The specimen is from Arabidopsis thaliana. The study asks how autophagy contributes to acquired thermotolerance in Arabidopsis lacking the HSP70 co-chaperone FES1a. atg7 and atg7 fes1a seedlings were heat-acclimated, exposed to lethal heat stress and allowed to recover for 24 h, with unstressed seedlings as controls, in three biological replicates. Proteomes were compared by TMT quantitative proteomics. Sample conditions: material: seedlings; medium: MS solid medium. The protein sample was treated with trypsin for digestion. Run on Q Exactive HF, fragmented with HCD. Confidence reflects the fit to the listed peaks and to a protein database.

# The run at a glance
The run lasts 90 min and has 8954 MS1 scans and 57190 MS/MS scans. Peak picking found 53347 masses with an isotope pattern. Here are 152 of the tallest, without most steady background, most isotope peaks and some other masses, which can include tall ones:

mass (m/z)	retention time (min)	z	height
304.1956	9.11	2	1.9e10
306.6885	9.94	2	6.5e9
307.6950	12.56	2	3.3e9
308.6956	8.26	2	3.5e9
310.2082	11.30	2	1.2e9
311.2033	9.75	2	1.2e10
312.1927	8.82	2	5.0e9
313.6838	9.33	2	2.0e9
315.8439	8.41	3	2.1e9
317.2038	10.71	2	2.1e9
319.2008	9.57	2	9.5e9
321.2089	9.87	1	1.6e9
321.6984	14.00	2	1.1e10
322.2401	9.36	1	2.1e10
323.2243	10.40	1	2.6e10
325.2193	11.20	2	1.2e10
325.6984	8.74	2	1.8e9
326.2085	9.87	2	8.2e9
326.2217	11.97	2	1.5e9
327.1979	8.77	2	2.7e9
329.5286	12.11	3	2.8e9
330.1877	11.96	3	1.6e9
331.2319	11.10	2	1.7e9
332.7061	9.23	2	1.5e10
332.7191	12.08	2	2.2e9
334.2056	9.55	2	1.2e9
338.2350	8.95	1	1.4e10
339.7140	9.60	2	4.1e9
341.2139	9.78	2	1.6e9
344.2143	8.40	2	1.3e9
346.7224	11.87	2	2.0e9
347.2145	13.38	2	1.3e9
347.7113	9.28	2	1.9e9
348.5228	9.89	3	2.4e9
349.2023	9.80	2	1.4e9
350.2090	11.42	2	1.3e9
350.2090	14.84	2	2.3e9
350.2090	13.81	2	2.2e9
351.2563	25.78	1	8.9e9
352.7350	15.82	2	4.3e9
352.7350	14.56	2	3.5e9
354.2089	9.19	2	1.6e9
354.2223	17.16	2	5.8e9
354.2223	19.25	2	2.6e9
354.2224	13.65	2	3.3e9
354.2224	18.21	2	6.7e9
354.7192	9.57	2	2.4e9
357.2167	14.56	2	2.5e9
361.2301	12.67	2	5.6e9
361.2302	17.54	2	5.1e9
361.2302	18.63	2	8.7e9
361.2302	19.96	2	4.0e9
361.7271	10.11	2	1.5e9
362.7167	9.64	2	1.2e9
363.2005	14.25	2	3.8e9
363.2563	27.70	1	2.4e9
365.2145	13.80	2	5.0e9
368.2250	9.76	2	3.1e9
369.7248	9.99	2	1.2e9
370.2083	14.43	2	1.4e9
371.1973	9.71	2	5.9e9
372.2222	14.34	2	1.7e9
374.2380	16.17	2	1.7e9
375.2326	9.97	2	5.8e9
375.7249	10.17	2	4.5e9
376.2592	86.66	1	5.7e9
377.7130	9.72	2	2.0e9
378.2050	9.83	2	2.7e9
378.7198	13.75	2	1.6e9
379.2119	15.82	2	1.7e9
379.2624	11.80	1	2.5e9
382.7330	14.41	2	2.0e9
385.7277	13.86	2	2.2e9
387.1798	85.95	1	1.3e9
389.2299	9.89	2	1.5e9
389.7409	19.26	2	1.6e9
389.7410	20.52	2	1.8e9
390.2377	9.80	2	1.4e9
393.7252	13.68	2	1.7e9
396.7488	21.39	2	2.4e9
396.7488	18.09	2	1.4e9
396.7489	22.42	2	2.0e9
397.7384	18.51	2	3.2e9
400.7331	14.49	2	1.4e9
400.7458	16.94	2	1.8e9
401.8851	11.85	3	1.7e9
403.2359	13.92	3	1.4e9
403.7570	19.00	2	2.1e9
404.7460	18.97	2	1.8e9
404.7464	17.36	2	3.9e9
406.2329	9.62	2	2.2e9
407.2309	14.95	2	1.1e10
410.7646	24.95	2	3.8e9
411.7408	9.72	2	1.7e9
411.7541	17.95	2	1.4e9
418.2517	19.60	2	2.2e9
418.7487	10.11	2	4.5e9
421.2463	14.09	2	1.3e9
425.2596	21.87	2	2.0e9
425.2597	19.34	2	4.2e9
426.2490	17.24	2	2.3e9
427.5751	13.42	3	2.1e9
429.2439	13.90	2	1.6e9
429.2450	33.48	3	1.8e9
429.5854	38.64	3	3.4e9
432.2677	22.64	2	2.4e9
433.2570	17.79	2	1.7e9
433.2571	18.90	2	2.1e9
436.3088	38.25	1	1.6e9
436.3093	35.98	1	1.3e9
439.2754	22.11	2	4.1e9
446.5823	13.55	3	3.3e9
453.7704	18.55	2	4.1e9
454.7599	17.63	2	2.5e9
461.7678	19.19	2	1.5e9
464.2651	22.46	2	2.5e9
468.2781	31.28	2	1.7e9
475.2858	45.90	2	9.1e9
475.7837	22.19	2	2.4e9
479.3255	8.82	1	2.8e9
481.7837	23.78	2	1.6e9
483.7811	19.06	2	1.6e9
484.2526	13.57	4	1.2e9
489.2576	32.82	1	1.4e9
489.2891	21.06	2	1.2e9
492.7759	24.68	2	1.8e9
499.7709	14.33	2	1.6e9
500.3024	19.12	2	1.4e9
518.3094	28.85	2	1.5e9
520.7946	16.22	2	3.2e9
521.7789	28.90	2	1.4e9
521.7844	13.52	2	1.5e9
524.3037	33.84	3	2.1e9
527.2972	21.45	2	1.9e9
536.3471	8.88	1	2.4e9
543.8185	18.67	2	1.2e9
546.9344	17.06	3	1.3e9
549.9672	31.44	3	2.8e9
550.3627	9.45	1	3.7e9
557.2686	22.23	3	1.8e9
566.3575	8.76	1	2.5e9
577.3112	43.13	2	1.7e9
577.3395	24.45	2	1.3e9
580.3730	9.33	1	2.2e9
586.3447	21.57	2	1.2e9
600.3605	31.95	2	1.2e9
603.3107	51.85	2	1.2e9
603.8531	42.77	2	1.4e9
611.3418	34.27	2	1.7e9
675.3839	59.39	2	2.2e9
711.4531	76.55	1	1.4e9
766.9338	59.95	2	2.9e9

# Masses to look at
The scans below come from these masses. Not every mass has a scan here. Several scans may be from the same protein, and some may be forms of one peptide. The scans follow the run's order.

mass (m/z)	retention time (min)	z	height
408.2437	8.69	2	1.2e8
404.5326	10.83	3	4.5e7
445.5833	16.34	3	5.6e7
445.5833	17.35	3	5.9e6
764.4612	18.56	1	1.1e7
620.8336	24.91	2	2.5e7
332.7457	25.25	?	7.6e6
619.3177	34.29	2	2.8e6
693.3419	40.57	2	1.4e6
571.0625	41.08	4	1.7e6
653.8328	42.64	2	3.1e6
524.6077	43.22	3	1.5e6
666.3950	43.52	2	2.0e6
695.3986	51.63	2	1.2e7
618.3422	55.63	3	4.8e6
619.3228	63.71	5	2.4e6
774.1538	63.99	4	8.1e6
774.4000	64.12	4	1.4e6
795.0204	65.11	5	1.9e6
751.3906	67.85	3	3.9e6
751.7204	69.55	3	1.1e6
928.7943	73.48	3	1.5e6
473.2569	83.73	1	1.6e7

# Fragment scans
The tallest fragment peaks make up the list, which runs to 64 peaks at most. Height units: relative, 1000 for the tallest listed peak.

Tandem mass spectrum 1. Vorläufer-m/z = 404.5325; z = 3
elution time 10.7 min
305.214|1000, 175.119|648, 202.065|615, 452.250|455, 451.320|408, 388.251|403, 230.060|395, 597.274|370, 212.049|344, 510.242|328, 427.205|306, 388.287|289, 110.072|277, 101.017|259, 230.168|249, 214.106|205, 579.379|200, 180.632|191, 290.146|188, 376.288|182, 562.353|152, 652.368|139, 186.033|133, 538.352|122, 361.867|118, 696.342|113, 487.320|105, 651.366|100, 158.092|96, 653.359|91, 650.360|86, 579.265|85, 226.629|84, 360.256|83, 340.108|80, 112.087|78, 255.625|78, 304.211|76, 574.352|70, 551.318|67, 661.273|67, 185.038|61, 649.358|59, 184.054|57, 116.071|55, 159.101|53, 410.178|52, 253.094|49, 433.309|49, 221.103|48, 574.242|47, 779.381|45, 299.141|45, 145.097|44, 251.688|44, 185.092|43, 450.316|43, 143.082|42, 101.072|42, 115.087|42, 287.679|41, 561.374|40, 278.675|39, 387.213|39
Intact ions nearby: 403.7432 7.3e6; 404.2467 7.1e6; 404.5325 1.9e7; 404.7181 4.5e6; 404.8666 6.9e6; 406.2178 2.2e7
Candidate peptides:
- (tmtpro)-M(ox)VSM(ox)HDR (confidence 99%)
Protein: Protein LURP-one-related 15 (At5g01750, Q9LZX1)
Fragment ions:
110.072	immonium H
112.087	immonium R-NH3
158.092	y(1)-NH3+
175.119	y(1)+
214.106	y(3)++
290.146	y(2)+
305.214	tag ion
410.178	y(3)-NH3+
427.205	y(3)+
452.250	b(1)+
487.320	b(2)-CH4SO+
510.242	y(4)-CH4SO+
551.318	b(2)+
574.242	y(4)+
574.352	b(3)-CH4SO+
597.274	y(5)-CH4SO+
661.273	y(5)+
696.342	y(6)-CH4SO+

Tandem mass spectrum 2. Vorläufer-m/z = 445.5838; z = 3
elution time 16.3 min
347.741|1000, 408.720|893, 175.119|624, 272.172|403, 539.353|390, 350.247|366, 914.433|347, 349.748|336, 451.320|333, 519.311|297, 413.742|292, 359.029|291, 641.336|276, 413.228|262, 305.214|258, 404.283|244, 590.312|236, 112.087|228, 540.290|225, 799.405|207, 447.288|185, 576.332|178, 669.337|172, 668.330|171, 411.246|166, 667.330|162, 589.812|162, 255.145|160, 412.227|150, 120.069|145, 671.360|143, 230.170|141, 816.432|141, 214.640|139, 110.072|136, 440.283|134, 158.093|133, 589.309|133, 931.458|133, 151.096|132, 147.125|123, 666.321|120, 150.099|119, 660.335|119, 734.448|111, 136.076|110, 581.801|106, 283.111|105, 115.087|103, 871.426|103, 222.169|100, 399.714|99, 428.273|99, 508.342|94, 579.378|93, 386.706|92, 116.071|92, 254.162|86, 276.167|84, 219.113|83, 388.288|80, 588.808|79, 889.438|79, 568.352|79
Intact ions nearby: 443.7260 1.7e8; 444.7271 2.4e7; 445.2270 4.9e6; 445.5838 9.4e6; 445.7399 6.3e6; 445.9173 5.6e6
Candidate peptides:
- (tmtpro)-VN(deam)GTTERPR (confidence 99%)
Protein: Large ribosomal subunit protein uL18c (RPL18, Q9SX68)
Fragment ions:
112.087	immonium R-NH3
158.093	y(1)-NH3+
175.119	y(1)+
214.640	y(3)++
254.162	y(2)-H2O+
255.145	y(2)-NH3+
272.172	y(2)+
305.214	tag ion
399.714	y(7)-H2O++
404.283	b(1)+
408.720	y(7)++
411.246	y(3)-NH3+
428.273	y(3)+
519.311	b(2)+
540.290	y(4)-NH3+
576.332	b(3)+
641.336	y(5)-NH3+
799.405	y(7)-NH3+
816.432	y(7)+
914.433	y(8)-NH3+
931.458	y(8)+

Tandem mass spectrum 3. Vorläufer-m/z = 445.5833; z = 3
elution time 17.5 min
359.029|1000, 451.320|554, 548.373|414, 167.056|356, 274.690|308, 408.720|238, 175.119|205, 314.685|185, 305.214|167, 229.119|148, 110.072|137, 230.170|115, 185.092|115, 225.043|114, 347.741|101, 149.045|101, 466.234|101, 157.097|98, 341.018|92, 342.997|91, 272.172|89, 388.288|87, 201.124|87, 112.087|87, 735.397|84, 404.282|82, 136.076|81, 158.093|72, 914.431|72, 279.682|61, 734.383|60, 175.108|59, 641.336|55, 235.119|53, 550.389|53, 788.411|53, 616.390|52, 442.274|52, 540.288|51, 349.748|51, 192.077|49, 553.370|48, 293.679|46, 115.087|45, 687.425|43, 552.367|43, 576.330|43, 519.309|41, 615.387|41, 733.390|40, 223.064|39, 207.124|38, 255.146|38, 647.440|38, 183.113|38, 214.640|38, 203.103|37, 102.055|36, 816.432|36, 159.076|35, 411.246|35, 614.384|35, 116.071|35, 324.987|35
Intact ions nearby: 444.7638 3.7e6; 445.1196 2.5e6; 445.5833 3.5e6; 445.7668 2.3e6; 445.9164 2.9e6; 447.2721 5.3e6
Same precursor as scan 2. The peaks in common include that scan's b(1)+, b(2)+, b(3)+, y(1)+, y(2)+, y(3)++, y(7)+ and y(7)++.
Candidate peptides:
- (tmtpro)-VN(deam)GTTERPR (confidence 99%)
Protein: Large ribosomal subunit protein uL18c (RPL18, Q9SX68)
Fragment ions:
102.055	immonium E
112.087	immonium R-NH3
158.093	y(1)-NH3+
175.119	y(1)+
214.640	y(3)++
255.146	y(2)-NH3+
272.172	y(2)+
305.214	tag ion
404.282	b(1)+
408.720	y(7)++
411.246	y(3)-NH3+
466.234	y(8)++
519.309	b(2)+
540.288	y(4)-NH3+
576.330	b(3)+
641.336	y(5)-NH3+
816.432	y(7)+
914.431	y(8)-NH3+

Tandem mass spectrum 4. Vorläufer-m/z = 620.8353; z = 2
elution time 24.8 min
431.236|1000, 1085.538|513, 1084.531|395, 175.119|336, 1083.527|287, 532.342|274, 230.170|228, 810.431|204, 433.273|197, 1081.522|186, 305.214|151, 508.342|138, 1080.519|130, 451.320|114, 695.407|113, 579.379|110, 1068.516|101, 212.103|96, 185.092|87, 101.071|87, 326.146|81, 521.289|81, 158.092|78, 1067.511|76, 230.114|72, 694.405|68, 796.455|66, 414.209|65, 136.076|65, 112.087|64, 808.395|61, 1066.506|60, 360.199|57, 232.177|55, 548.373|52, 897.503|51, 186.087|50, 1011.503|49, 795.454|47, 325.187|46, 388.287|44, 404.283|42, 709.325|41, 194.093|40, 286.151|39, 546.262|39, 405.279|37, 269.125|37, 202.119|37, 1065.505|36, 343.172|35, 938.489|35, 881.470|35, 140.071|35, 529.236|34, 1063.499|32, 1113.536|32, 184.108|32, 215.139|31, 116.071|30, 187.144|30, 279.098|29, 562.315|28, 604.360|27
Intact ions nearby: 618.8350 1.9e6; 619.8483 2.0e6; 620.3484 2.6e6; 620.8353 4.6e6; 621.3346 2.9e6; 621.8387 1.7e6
Candidate peptides:
- (tmtpro)-QVYDAGQR (confidence 99%)
Protein: Pyridoxal phosphate homeostasis protein (At1g11930, Q944L8)
Fragment ions:
101.071	immonium Q
112.087	immonium R-NH3
136.076	immonium Y
158.092	y(1)-NH3+
175.119	y(1)+
186.087	internal GQ
279.098	internal YD
286.151	y(2)-NH3+
305.214	tag ion
343.172	y(3)-NH3+
360.199	y(3)+
405.279	a(1)+
414.209	y(4)-NH3+
431.236	y(4)+
433.273	b(1)+
529.236	y(5)-NH3+
532.342	b(2)+
546.262	y(5)+
695.407	b(3)+
709.325	y(6)+
808.395	y(7)+
810.431	b(4)+
881.470	b(5)+
938.489	b(6)+

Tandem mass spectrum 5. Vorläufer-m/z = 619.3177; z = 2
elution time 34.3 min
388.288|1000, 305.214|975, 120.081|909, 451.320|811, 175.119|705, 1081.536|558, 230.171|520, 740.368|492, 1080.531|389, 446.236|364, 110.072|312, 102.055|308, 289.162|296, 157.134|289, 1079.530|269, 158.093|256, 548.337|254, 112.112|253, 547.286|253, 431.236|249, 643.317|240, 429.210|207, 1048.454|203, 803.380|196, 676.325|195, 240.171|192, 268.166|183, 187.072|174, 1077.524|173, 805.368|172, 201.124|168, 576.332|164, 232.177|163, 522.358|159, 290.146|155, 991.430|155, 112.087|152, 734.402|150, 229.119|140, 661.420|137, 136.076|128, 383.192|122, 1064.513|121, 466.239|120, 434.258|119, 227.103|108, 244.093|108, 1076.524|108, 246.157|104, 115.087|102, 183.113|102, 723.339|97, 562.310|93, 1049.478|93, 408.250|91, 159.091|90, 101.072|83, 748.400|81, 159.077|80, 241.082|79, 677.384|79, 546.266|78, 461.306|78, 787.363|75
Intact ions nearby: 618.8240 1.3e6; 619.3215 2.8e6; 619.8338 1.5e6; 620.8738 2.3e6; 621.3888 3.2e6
Candidate peptides:
- (tmtpro)-EAGWAEGGR with an M+1 precursor (confidence 75%)
Protein: Probable pre-mRNA-splicing factor ATP-dependent RNA helicase DEAH9 (At4g18465, F4JRJ6), if the peptide is right
Fragment ions:
102.055	immonium E
112.087	immonium R-NH3
158.093	y(1)-NH3+
159.091	immonium W
175.119	y(1)+
289.162	y(3)+
305.214	tag ion
434.258	b(1)+
748.400	b(4)+
803.380	y(8)+

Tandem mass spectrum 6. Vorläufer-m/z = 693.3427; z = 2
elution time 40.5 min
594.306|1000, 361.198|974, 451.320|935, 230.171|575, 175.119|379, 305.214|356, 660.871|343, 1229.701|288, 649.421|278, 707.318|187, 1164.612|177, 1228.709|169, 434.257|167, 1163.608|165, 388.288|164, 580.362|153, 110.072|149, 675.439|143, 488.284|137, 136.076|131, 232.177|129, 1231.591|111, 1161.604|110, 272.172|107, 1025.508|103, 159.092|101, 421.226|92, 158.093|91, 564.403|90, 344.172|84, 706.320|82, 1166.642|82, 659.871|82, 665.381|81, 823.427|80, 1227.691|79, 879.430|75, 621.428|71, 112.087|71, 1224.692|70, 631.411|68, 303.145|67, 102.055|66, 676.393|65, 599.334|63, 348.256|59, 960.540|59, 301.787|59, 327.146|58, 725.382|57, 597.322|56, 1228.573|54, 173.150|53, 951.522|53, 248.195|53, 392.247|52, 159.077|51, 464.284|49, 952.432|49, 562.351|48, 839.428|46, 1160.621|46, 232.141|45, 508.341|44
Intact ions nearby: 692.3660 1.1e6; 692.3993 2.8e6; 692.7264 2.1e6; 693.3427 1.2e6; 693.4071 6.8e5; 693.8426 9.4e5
Candidate peptides:
- (tmtpro)-EYQNADWR (confidence 99%)
Protein: Protein RRP6-like 2 (RRP6L2, A9LLI7)
Fragment ions:
102.055	immonium E
112.087	immonium R-NH3
136.076	immonium Y
158.093	y(1)-NH3+
159.092	immonium W
175.119	y(1)+
305.214	tag ion
344.172	y(2)-NH3+
361.198	y(2)+
434.257	b(1)+
597.322	b(2)+
725.382	b(3)+
839.428	b(4)+
952.432	y(7)+

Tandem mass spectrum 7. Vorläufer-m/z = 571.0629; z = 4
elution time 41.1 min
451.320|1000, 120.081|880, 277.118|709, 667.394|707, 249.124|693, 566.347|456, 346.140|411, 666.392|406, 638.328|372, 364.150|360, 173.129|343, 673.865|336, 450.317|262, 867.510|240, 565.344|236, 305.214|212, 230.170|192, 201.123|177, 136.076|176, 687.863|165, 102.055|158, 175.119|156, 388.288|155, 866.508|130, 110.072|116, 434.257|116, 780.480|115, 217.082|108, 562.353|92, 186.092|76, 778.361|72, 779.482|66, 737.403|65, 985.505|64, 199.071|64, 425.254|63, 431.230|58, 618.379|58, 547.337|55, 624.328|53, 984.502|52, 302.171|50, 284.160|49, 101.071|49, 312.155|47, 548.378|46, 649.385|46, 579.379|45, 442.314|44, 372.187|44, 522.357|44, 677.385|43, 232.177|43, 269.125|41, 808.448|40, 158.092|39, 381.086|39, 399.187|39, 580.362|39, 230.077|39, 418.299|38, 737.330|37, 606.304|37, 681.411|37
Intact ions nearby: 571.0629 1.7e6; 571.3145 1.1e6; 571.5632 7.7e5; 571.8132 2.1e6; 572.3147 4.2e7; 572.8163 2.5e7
Candidate peptides:
- (tmtpro)-EIAEERENVVNDQK(tmtpro) (confidence 99%)
Protein: Hyperosmolality-gated Ca2+ permeable channel 1.1 (OSCA1, Q9XEA1)
Fragment ions:
101.071	immonium Q
102.055	immonium E
305.214	tag ion
434.257	b(1)+
451.320	y(1)+
547.337	b(2)+
562.353	y(2)-NH3+
579.379	y(2)+
618.379	b(3)+
638.328	b(8)++
677.385	y(3)-NH3+
687.863	b(9)++
737.403	b(10)++
808.448	y(4)+

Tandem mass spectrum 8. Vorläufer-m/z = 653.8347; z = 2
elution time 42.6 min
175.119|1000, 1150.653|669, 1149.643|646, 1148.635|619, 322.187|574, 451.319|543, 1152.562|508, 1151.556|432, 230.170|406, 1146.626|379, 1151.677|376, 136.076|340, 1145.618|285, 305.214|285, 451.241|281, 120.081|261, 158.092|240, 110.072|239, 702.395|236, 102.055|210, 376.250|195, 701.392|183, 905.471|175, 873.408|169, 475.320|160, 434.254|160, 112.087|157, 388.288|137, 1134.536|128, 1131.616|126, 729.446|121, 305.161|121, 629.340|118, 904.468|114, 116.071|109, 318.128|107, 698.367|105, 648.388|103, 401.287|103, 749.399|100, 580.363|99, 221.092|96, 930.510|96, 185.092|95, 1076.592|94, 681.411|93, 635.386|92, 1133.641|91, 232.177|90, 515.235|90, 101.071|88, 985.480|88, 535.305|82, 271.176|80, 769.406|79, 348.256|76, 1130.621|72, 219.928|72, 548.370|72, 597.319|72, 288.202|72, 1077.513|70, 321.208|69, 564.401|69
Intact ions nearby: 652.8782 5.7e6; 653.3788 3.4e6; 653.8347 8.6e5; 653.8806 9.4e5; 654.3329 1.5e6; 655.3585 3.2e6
Candidate peptides:
- (tmtpro)-EYTASEFR (confidence 99%)
Protein: Threonylcarbamoyladenosine tRNA methylthiotransferase (AT9943_LOCUS5275, A0A7G2E6R5)
Fragment ions:
102.055	immonium E
112.087	immonium R-NH3
120.081	immonium F
136.076	immonium Y
158.092	y(1)-NH3+
175.119	y(1)+
305.161	y(2)-NH3+
305.214	tag ion
322.187	y(2)+
434.254	b(1)+
597.319	b(2)+
698.367	b(3)+
769.406	b(4)+
873.408	y(7)+
985.480	b(6)+

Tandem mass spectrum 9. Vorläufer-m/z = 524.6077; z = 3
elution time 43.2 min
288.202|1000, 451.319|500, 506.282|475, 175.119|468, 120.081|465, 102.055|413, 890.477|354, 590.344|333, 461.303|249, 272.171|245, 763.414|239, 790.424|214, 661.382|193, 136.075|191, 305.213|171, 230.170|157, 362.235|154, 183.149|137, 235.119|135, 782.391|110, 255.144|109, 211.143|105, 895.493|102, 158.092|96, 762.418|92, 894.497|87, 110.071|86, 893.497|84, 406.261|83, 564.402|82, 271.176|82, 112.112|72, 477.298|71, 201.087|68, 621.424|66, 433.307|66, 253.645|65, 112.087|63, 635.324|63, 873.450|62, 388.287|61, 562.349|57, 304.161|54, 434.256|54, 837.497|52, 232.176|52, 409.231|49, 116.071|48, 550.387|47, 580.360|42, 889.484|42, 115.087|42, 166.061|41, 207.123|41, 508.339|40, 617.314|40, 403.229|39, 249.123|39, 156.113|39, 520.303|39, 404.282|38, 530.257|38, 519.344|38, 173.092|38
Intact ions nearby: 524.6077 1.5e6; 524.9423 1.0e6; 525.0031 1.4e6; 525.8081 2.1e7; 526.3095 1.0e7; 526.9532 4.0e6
Candidate peptides:
- (tmtpro)-GVEAEFEPHPR (confidence 99%)
Protein: Glycerol-3-phosphate dehydrogenase [NAD(+)] At3g07690, cytosolic (At3g07690, Q9S785)
Fragment ions:
102.055	immonium E
110.071	immonium H
112.087	immonium R-NH3
120.081	immonium F
158.092	y(1)-NH3+
175.119	y(1)+
253.645	y(4)++
255.144	y(2)-NH3+
272.171	y(2)+
305.213	tag ion
362.235	b(1)+
409.231	y(3)+
433.307	a(2)+
461.303	b(2)+
506.282	y(4)+
562.349	a(3)+
590.344	b(3)+
617.314	y(5)-H2O+
635.324	y(5)+
661.382	b(4)+
782.391	y(6)+
790.424	b(5)+

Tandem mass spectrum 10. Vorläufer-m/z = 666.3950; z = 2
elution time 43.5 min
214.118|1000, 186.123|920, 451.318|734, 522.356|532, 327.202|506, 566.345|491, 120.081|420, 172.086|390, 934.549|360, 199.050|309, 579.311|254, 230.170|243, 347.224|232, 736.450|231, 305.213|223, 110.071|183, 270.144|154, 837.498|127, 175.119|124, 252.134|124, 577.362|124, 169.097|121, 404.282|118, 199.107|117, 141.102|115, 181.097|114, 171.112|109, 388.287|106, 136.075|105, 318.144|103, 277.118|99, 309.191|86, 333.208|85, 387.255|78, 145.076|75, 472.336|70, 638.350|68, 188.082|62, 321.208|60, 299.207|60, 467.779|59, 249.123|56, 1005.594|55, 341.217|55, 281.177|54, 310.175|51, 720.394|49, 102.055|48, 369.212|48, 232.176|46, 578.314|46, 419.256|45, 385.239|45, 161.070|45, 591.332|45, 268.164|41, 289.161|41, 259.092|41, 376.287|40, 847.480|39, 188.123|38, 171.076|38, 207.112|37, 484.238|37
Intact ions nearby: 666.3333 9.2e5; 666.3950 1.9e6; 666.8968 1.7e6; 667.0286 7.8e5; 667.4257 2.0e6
Candidate peptides:
- NVLAPTAVDK(tmtpro) (confidence 99%)
Protein: Pectin acetylesterase 7 (PAE7, Q940J8)
Fragment ions:
141.102	internal AP-CO
169.097	internal AP
171.112	internal AV
181.097	internal PT-H2O
186.123	a(2)+
199.107	internal PT
214.118	b(2)+
252.134	internal APT-H2O
270.144	internal APT
299.207	a(3)+
305.213	tag ion
309.191	b(3)-H2O+
310.175	b(3)-NH3+
327.202	b(3)+
369.212	internal PTAV
419.256	y(5)++
451.318	y(1)+
467.779	y(6)++
484.238	internal PTAVD
566.345	y(2)+
579.311	b(6)-NH3+
736.450	y(4)+
837.498	y(5)+
934.549	y(6)+
1005.594	y(7)+

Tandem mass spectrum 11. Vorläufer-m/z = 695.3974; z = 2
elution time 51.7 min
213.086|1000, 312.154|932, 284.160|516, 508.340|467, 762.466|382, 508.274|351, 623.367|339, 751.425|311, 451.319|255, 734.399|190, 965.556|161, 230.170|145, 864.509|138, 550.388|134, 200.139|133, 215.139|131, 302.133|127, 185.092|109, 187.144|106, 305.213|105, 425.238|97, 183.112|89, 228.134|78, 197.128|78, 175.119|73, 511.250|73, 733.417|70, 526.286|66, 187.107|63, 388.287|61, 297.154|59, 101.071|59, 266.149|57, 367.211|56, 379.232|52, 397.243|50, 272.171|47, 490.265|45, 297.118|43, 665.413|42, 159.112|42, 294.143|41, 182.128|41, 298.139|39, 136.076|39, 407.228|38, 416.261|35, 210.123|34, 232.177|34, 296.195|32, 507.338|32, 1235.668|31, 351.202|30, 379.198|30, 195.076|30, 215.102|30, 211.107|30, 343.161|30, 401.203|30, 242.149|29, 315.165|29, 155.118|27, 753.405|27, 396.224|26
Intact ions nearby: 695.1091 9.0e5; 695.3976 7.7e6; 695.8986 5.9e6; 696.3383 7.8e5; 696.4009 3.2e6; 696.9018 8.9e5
Candidate peptides: no confident match

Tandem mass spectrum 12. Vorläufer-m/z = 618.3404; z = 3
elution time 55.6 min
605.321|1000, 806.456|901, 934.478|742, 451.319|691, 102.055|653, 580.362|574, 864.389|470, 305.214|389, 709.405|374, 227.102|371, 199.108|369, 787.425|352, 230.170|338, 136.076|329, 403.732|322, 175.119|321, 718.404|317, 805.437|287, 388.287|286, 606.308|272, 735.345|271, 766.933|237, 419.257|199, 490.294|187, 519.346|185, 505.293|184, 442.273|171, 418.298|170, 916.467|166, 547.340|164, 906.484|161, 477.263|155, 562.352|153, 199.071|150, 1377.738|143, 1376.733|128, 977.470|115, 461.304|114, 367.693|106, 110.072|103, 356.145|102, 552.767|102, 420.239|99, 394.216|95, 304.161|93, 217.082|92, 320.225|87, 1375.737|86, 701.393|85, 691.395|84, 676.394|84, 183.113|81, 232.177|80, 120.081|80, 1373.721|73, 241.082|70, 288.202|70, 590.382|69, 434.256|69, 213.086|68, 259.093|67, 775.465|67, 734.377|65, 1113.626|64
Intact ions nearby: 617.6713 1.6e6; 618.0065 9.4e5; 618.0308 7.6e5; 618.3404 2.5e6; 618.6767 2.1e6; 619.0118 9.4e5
Candidate peptides:
- (tmtpro)-NADLSEIPEEK(tmtpro) (confidence 99%)
Protein: tRNA (guanine(37)-N(1))-methyltransferase 1 (At3g56120, Q93YU6)
Fragment ions:
102.055	immonium E
199.071	internal SE-H2O
199.108	internal PE-CO
217.082	internal SE
227.102	internal PE
241.082	internal EE-H2O
259.093	internal EE
305.214	tag ion
356.145	internal PEE
403.732	y(4)++
419.257	b(1)+
451.319	y(1)+
490.294	b(2)+
562.352	y(2)-H2O+
580.362	y(2)+
605.321	b(3)+
691.395	y(3)-H2O+
709.405	y(3)+
718.404	b(4)+
787.425	b(5)-H2O+
805.437	b(5)+
806.456	y(4)+
906.484	a(6)+
916.467	b(6)-H2O+
934.478	b(6)+

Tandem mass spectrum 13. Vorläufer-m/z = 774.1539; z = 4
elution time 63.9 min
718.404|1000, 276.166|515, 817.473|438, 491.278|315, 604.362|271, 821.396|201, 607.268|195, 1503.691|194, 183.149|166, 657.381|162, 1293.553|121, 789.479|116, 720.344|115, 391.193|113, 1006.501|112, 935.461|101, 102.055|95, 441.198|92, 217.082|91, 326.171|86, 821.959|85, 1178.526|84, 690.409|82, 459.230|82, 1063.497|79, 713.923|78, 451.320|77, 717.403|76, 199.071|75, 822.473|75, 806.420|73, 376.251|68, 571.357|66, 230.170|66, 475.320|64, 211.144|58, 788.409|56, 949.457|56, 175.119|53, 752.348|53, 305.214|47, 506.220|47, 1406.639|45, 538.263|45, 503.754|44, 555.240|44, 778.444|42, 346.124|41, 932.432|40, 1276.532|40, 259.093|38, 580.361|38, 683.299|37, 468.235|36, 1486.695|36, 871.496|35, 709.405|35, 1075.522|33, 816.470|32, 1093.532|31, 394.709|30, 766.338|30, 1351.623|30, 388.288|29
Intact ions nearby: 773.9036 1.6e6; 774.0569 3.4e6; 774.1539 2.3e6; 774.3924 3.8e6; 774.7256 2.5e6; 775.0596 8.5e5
Candidate peptides:
- (tmtpro)-GIEDSEASEEVSEIGDK(tmtpro)EEK(tmtpro) with an M+1 precursor (confidence 99%)
Protein: CRM domain-containing protein (AN1_LOCUS20767, A0A654FWU6)
Fragment ions:
102.055	immonium E
305.214	tag ion
346.124	internal SEE
451.320	y(1)+
475.320	b(2)+
571.357	y(4)++
580.361	y(2)+
604.362	b(3)+
657.381	y(6)++
709.405	y(3)+
713.923	y(7)++
778.444	y(8)++
788.409	b(5)-H2O+
806.420	b(5)+
821.959	y(9)++
871.496	y(10)++
935.461	b(6)+
1006.501	b(7)+
1075.522	b(8)-H2O+
1093.532	b(8)+
1351.623	b(10)+

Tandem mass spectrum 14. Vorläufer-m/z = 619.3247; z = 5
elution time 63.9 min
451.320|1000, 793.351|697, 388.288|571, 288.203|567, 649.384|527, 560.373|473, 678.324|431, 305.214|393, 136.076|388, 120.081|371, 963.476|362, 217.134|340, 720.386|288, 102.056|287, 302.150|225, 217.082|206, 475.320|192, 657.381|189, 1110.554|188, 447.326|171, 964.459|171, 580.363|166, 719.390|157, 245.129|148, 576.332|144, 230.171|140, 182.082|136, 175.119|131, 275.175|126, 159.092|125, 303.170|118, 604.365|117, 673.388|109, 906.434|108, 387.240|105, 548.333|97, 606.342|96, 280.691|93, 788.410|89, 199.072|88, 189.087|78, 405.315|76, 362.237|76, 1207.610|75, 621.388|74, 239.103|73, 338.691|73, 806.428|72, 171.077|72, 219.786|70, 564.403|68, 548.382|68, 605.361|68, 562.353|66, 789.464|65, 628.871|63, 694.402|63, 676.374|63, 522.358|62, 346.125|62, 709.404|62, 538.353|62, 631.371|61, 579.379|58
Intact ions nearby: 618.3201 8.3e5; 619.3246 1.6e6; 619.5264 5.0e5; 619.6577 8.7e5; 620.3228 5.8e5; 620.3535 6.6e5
Candidate peptides:
- (tmtpro)-GIEDSEASEEVSEIGDK(tmtpro)EEK(tmtpro) (confidence 99%)
Protein: CRM domain-containing protein (AN1_LOCUS20767, A0A654FWU6)
Fragment ions:
102.056	immonium E
305.214	tag ion
346.125	internal SEE
362.237	b(1)+
447.326	a(2)+
451.320	y(1)+
475.320	b(2)+
562.353	y(2)-H2O+
580.363	y(2)+
604.365	b(3)+
605.361	internal GDK(tmtpro)
628.871	y(5)++
657.381	y(6)++
709.404	y(3)+
719.390	b(4)+
788.410	b(5)-H2O+
806.428	b(5)+

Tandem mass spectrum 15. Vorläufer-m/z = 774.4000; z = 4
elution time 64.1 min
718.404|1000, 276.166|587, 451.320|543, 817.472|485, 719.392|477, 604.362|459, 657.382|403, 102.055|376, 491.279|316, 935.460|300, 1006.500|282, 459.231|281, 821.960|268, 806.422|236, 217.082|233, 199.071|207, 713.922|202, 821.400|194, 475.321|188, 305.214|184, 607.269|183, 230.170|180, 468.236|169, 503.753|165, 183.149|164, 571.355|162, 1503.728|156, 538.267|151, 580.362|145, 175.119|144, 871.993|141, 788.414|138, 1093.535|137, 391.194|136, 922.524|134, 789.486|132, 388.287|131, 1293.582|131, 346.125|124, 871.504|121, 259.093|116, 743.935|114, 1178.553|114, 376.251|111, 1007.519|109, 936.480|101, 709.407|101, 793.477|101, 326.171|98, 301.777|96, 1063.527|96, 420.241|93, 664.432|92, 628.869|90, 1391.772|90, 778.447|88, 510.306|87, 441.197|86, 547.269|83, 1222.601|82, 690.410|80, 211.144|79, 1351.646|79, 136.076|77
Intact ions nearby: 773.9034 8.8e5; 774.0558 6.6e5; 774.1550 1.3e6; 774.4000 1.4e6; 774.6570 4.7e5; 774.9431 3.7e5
Candidate peptides:
- (tmtpro)-GIEDSEASEEVSEIGDK(tmtpro)EEK(tmtpro) with an M+2 precursor (confidence 90%)
Protein: CRM domain-containing protein (AN1_LOCUS20767, A0A654FWU6)
Fragment ions:
102.055	immonium E
305.214	tag ion
346.125	internal SEE
451.320	y(1)+
475.321	b(2)+
571.355	y(4)++
580.362	y(2)+
604.362	b(3)+
628.869	y(5)++
657.382	y(6)++
709.407	y(3)+
713.922	y(7)++
719.392	b(4)+
778.447	y(8)++
788.414	b(5)-H2O+
806.422	b(5)+
821.960	y(9)++
871.504	y(10)++
935.460	b(6)+
1006.500	b(7)+
1093.535	b(8)+

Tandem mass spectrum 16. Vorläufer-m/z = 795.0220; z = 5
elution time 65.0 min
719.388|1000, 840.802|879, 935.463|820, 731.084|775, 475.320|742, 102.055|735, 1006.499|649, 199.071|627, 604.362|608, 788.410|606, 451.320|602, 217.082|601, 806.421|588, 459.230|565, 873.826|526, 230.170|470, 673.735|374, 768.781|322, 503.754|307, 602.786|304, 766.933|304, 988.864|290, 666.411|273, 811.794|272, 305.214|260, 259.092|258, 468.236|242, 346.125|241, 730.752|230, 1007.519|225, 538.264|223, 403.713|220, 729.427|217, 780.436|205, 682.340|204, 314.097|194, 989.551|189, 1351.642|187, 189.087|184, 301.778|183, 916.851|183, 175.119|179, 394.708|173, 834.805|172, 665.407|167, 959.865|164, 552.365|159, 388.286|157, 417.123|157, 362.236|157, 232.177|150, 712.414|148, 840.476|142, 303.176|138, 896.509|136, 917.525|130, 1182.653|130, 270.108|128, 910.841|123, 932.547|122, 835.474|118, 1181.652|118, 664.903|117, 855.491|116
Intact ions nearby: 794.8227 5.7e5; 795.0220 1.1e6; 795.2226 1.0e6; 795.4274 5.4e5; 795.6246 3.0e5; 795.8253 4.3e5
Candidate peptides:
- (tmtpro)-GIEDSEASEEVSEIGDK(tmtpro)EEK(tmtpro)TENTK(tmtpro) with an M+1 precursor (confidence 99%)
Protein: CRM domain-containing protein (AN1_LOCUS20767, A0A654FWU6)
Fragment ions:
102.055	immonium E
189.087	internal SE-CO
199.071	internal SE-H2O
217.082	internal SE
259.092	internal EE
305.214	tag ion
346.125	internal SEE
362.236	b(1)+
451.320	y(1)+
475.320	b(2)+
552.365	y(2)+
604.362	b(3)+
664.903	y(6)++
665.407	y(6)++ isotope
666.411	y(3)+
673.735	y(9)+++
719.388	b(4)+
729.427	y(7)++
731.084	y(11)+++
768.781	y(12)+++
788.410	b(5)-H2O+
806.421	b(5)+
811.794	y(13)+++
840.802	y(14)+++
873.826	y(15)+++
896.509	y(5)+
935.463	b(6)+
988.864	y(18)+++
1006.499	b(7)+

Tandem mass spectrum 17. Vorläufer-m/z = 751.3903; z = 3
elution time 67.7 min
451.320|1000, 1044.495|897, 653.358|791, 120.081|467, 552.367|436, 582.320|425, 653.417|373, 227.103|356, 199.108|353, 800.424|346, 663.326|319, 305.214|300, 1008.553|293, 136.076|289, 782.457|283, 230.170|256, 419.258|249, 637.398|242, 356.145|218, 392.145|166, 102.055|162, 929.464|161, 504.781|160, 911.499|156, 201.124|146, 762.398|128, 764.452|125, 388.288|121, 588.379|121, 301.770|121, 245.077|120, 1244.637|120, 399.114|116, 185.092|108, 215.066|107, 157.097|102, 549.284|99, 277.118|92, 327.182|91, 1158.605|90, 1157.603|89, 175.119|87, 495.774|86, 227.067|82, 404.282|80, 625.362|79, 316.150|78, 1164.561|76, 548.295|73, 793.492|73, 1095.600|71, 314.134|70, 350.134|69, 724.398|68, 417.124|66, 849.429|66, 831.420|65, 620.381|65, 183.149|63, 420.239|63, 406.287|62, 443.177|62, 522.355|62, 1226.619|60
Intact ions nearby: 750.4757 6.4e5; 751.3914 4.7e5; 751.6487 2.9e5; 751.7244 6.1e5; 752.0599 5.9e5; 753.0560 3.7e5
Candidate peptides:
- (tmtpro)-NYAFEDISPEETTK(tmtpro) (confidence 99%)
Protein: Protein TIC 40, chloroplastic (TIC40, Q9FMD5)
Fragment ions:
102.055	immonium E
120.081	immonium F
136.076	immonium Y
157.097	internal SP-CO
185.092	internal SP
199.108	internal PE-CO
201.124	internal IS
227.067	internal ED-H2O
227.103	internal PE
245.077	internal ED
277.118	internal FE
305.214	tag ion
314.134	internal SPE
316.150	internal DIS
356.145	internal PEE
392.145	internal FED
419.258	b(1)+
443.177	internal SPEE
451.320	y(1)+
495.774	y(6)-H2O++
504.781	y(6)++
548.295	y(7)++
552.367	y(2)+
582.320	b(2)+
625.362	a(3)+
653.358	b(3)+
653.417	y(3)+
764.452	y(4)-H2O+
782.457	y(4)+
800.424	b(4)+
911.499	y(5)+
929.464	b(5)+
1008.553	y(6)+
1044.495	b(6)+

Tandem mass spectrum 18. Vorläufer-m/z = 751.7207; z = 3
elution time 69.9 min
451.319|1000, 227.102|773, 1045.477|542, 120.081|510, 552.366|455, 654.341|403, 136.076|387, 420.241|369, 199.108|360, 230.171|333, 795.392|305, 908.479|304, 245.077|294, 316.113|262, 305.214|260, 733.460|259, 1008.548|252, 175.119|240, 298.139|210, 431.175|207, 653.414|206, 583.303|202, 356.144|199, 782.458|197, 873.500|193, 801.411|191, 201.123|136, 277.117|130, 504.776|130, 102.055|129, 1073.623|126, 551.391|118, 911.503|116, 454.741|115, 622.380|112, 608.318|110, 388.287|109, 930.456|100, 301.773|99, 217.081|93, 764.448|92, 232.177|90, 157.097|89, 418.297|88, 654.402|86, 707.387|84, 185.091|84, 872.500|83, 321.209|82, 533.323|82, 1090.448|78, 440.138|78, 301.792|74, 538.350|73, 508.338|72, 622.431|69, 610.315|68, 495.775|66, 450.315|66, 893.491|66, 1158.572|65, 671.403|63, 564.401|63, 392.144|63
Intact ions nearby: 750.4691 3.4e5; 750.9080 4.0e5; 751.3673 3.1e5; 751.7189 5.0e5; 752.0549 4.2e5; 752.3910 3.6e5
Against scan 17, the neutral mass is about 0.99 Da heavier. The peaks in common include scan 17's y(1)+, y(2)+, y(3)+, y(4)+, y(5)+, y(6)+ and y(6)++. Moved by the same mass: scan 17's b(1)+ to 420.241, b(2)+ to 583.303, b(3)+ to 654.341, b(4)+ to 801.411, b(5)+ to 930.456.
Candidate peptides:
- (tmtpro)-N(deam)YAFEDISPEETTK(tmtpro) (confidence 99%)
Protein: Protein TIC 40, chloroplastic (TIC40, Q9FMD5)
Fragment ions:
102.055	immonium E
120.081	immonium F
136.076	immonium Y
157.097	internal SP-CO
185.091	internal SP
199.108	internal PE-CO
201.123	internal IS
217.081	internal ED-CO
227.102	internal PE
245.077	internal ED
277.117	internal FE
305.214	tag ion
356.144	internal PEE
392.144	internal FED
420.241	b(1)+
451.319	y(1)+
495.775	y(6)-H2O++
504.776	y(6)++
552.366	y(2)+
583.303	b(2)+
653.414	y(3)+
654.341	b(3)+
764.448	y(4)-H2O+
782.458	y(4)+
801.411	b(4)+
893.491	y(5)-H2O+
911.503	y(5)+
930.456	b(5)+
1008.548	y(6)+
1045.477	b(6)+
1158.572	b(7)+

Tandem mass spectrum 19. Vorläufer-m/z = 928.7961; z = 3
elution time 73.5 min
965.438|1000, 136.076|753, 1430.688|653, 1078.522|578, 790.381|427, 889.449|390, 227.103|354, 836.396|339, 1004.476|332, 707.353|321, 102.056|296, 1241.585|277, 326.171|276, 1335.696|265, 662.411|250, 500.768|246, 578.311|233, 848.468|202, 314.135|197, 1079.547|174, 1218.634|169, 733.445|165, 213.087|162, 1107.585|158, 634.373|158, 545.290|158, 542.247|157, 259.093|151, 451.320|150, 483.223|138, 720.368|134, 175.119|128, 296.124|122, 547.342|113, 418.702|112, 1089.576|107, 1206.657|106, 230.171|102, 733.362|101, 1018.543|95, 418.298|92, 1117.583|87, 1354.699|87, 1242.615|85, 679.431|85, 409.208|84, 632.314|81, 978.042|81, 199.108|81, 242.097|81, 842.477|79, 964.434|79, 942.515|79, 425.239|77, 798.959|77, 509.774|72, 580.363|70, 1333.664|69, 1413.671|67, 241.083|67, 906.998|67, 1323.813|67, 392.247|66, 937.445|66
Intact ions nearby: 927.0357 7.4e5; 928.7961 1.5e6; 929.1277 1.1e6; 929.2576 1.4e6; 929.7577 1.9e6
Candidate peptides:
- (tmtpro)-SGEEEELYLPDTIDVGTSNQQR (confidence 90%)
Protein: Ras-related protein RABG3f (RABG3F, Q9LS94)
Fragment ions:
102.056	immonium E
136.076	immonium Y
175.119	y(1)+
213.087	internal PD
241.083	internal EE-H2O
259.093	internal EE
296.124	internal PDT-H2O
314.135	internal PDT
326.171	internal LPD
392.247	b(1)+
542.247	internal PDTID
578.311	b(3)+
632.314	y(5)+
707.353	b(4)+
733.362	y(6)+
790.381	y(7)+
836.396	b(5)+
889.449	y(8)+
937.445	a(6)+
965.438	b(6)+
1004.476	y(9)+
1078.522	b(7)+
1241.585	b(8)+
1413.671	y(13)-NH3+
1430.688	y(13)+

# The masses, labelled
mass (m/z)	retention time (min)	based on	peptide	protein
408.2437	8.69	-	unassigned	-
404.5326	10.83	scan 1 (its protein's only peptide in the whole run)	(tmtpro)-M(ox)VSM(ox)HDR	At5g01750 (rests on one peptide)
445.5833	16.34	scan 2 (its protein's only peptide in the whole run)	(tmtpro)-VN(deam)GTTERPR	RPL18 (rests on one peptide)
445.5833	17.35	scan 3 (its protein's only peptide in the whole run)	(tmtpro)-VN(deam)GTTERPR	RPL18 (rests on one peptide)
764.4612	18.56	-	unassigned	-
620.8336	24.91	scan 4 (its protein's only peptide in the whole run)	(tmtpro)-QVYDAGQR	Pyridoxal phosphate homeostasis protein (Q944L8) (rests on one peptide)
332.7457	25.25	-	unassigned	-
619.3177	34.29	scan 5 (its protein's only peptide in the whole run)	(tmtpro)-EAGWAEGGR with an M+1 precursor (uncertain)	At4g18465, if the peptide is right (rests on one peptide)
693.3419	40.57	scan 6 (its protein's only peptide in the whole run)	(tmtpro)-EYQNADWR	RRP6L2 (rests on one peptide)
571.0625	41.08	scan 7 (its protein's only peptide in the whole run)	(tmtpro)-EIAEERENVVNDQK(tmtpro)	OSCA1 (rests on one peptide)
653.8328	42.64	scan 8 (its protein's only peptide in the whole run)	(tmtpro)-EYTASEFR	Threonylcarbamoyladenosine tRNA methylthiotransferase (A0A7G2E6R5) (rests on one peptide)
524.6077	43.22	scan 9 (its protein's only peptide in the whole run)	(tmtpro)-GVEAEFEPHPR	At3g07690 (rests on one peptide)
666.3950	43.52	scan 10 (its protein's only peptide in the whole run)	NVLAPTAVDK(tmtpro)	PAE7 (rests on one peptide)
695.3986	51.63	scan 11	unassigned	-
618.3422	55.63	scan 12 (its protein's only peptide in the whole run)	(tmtpro)-NADLSEIPEEK(tmtpro)	At3g56120 (rests on one peptide)
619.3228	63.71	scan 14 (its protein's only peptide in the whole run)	(tmtpro)-GIEDSEASEEVSEIGDK(tmtpro)EEK(tmtpro)	CRM domain-containing protein (A0A654FWU6) (rests on one peptide)
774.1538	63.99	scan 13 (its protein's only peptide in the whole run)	(tmtpro)-GIEDSEASEEVSEIGDK(tmtpro)EEK(tmtpro) with an M+1 precursor	CRM domain-containing protein (A0A654FWU6) (rests on one peptide)
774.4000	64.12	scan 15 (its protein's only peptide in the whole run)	(tmtpro)-GIEDSEASEEVSEIGDK(tmtpro)EEK(tmtpro) with an M+2 precursor	CRM domain-containing protein (A0A654FWU6) (rests on one peptide)
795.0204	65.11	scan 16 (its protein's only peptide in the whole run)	(tmtpro)-GIEDSEASEEVSEIGDK(tmtpro)EEK(tmtpro)TENTK(tmtpro) with an M+1 precursor	CRM domain-containing protein (A0A654FWU6) (rests on one peptide)
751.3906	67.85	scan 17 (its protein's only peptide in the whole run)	(tmtpro)-NYAFEDISPEETTK(tmtpro)	TIC40 (rests on one peptide)
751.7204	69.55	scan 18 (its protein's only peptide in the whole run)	(tmtpro)-N(deam)YAFEDISPEETTK(tmtpro)	TIC40 (rests on one peptide)
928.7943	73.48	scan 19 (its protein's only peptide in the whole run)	(tmtpro)-SGEEEELYLPDTIDVGTSNQQR	RABG3F (rests on one peptide)
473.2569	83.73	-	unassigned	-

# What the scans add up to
- Scans 13, 14, 15 and 16: 2 peptides of CRM domain-containing protein (AN1_LOCUS20767, A0A654FWU6). These scans cover residues 118-142 of its 296 residues.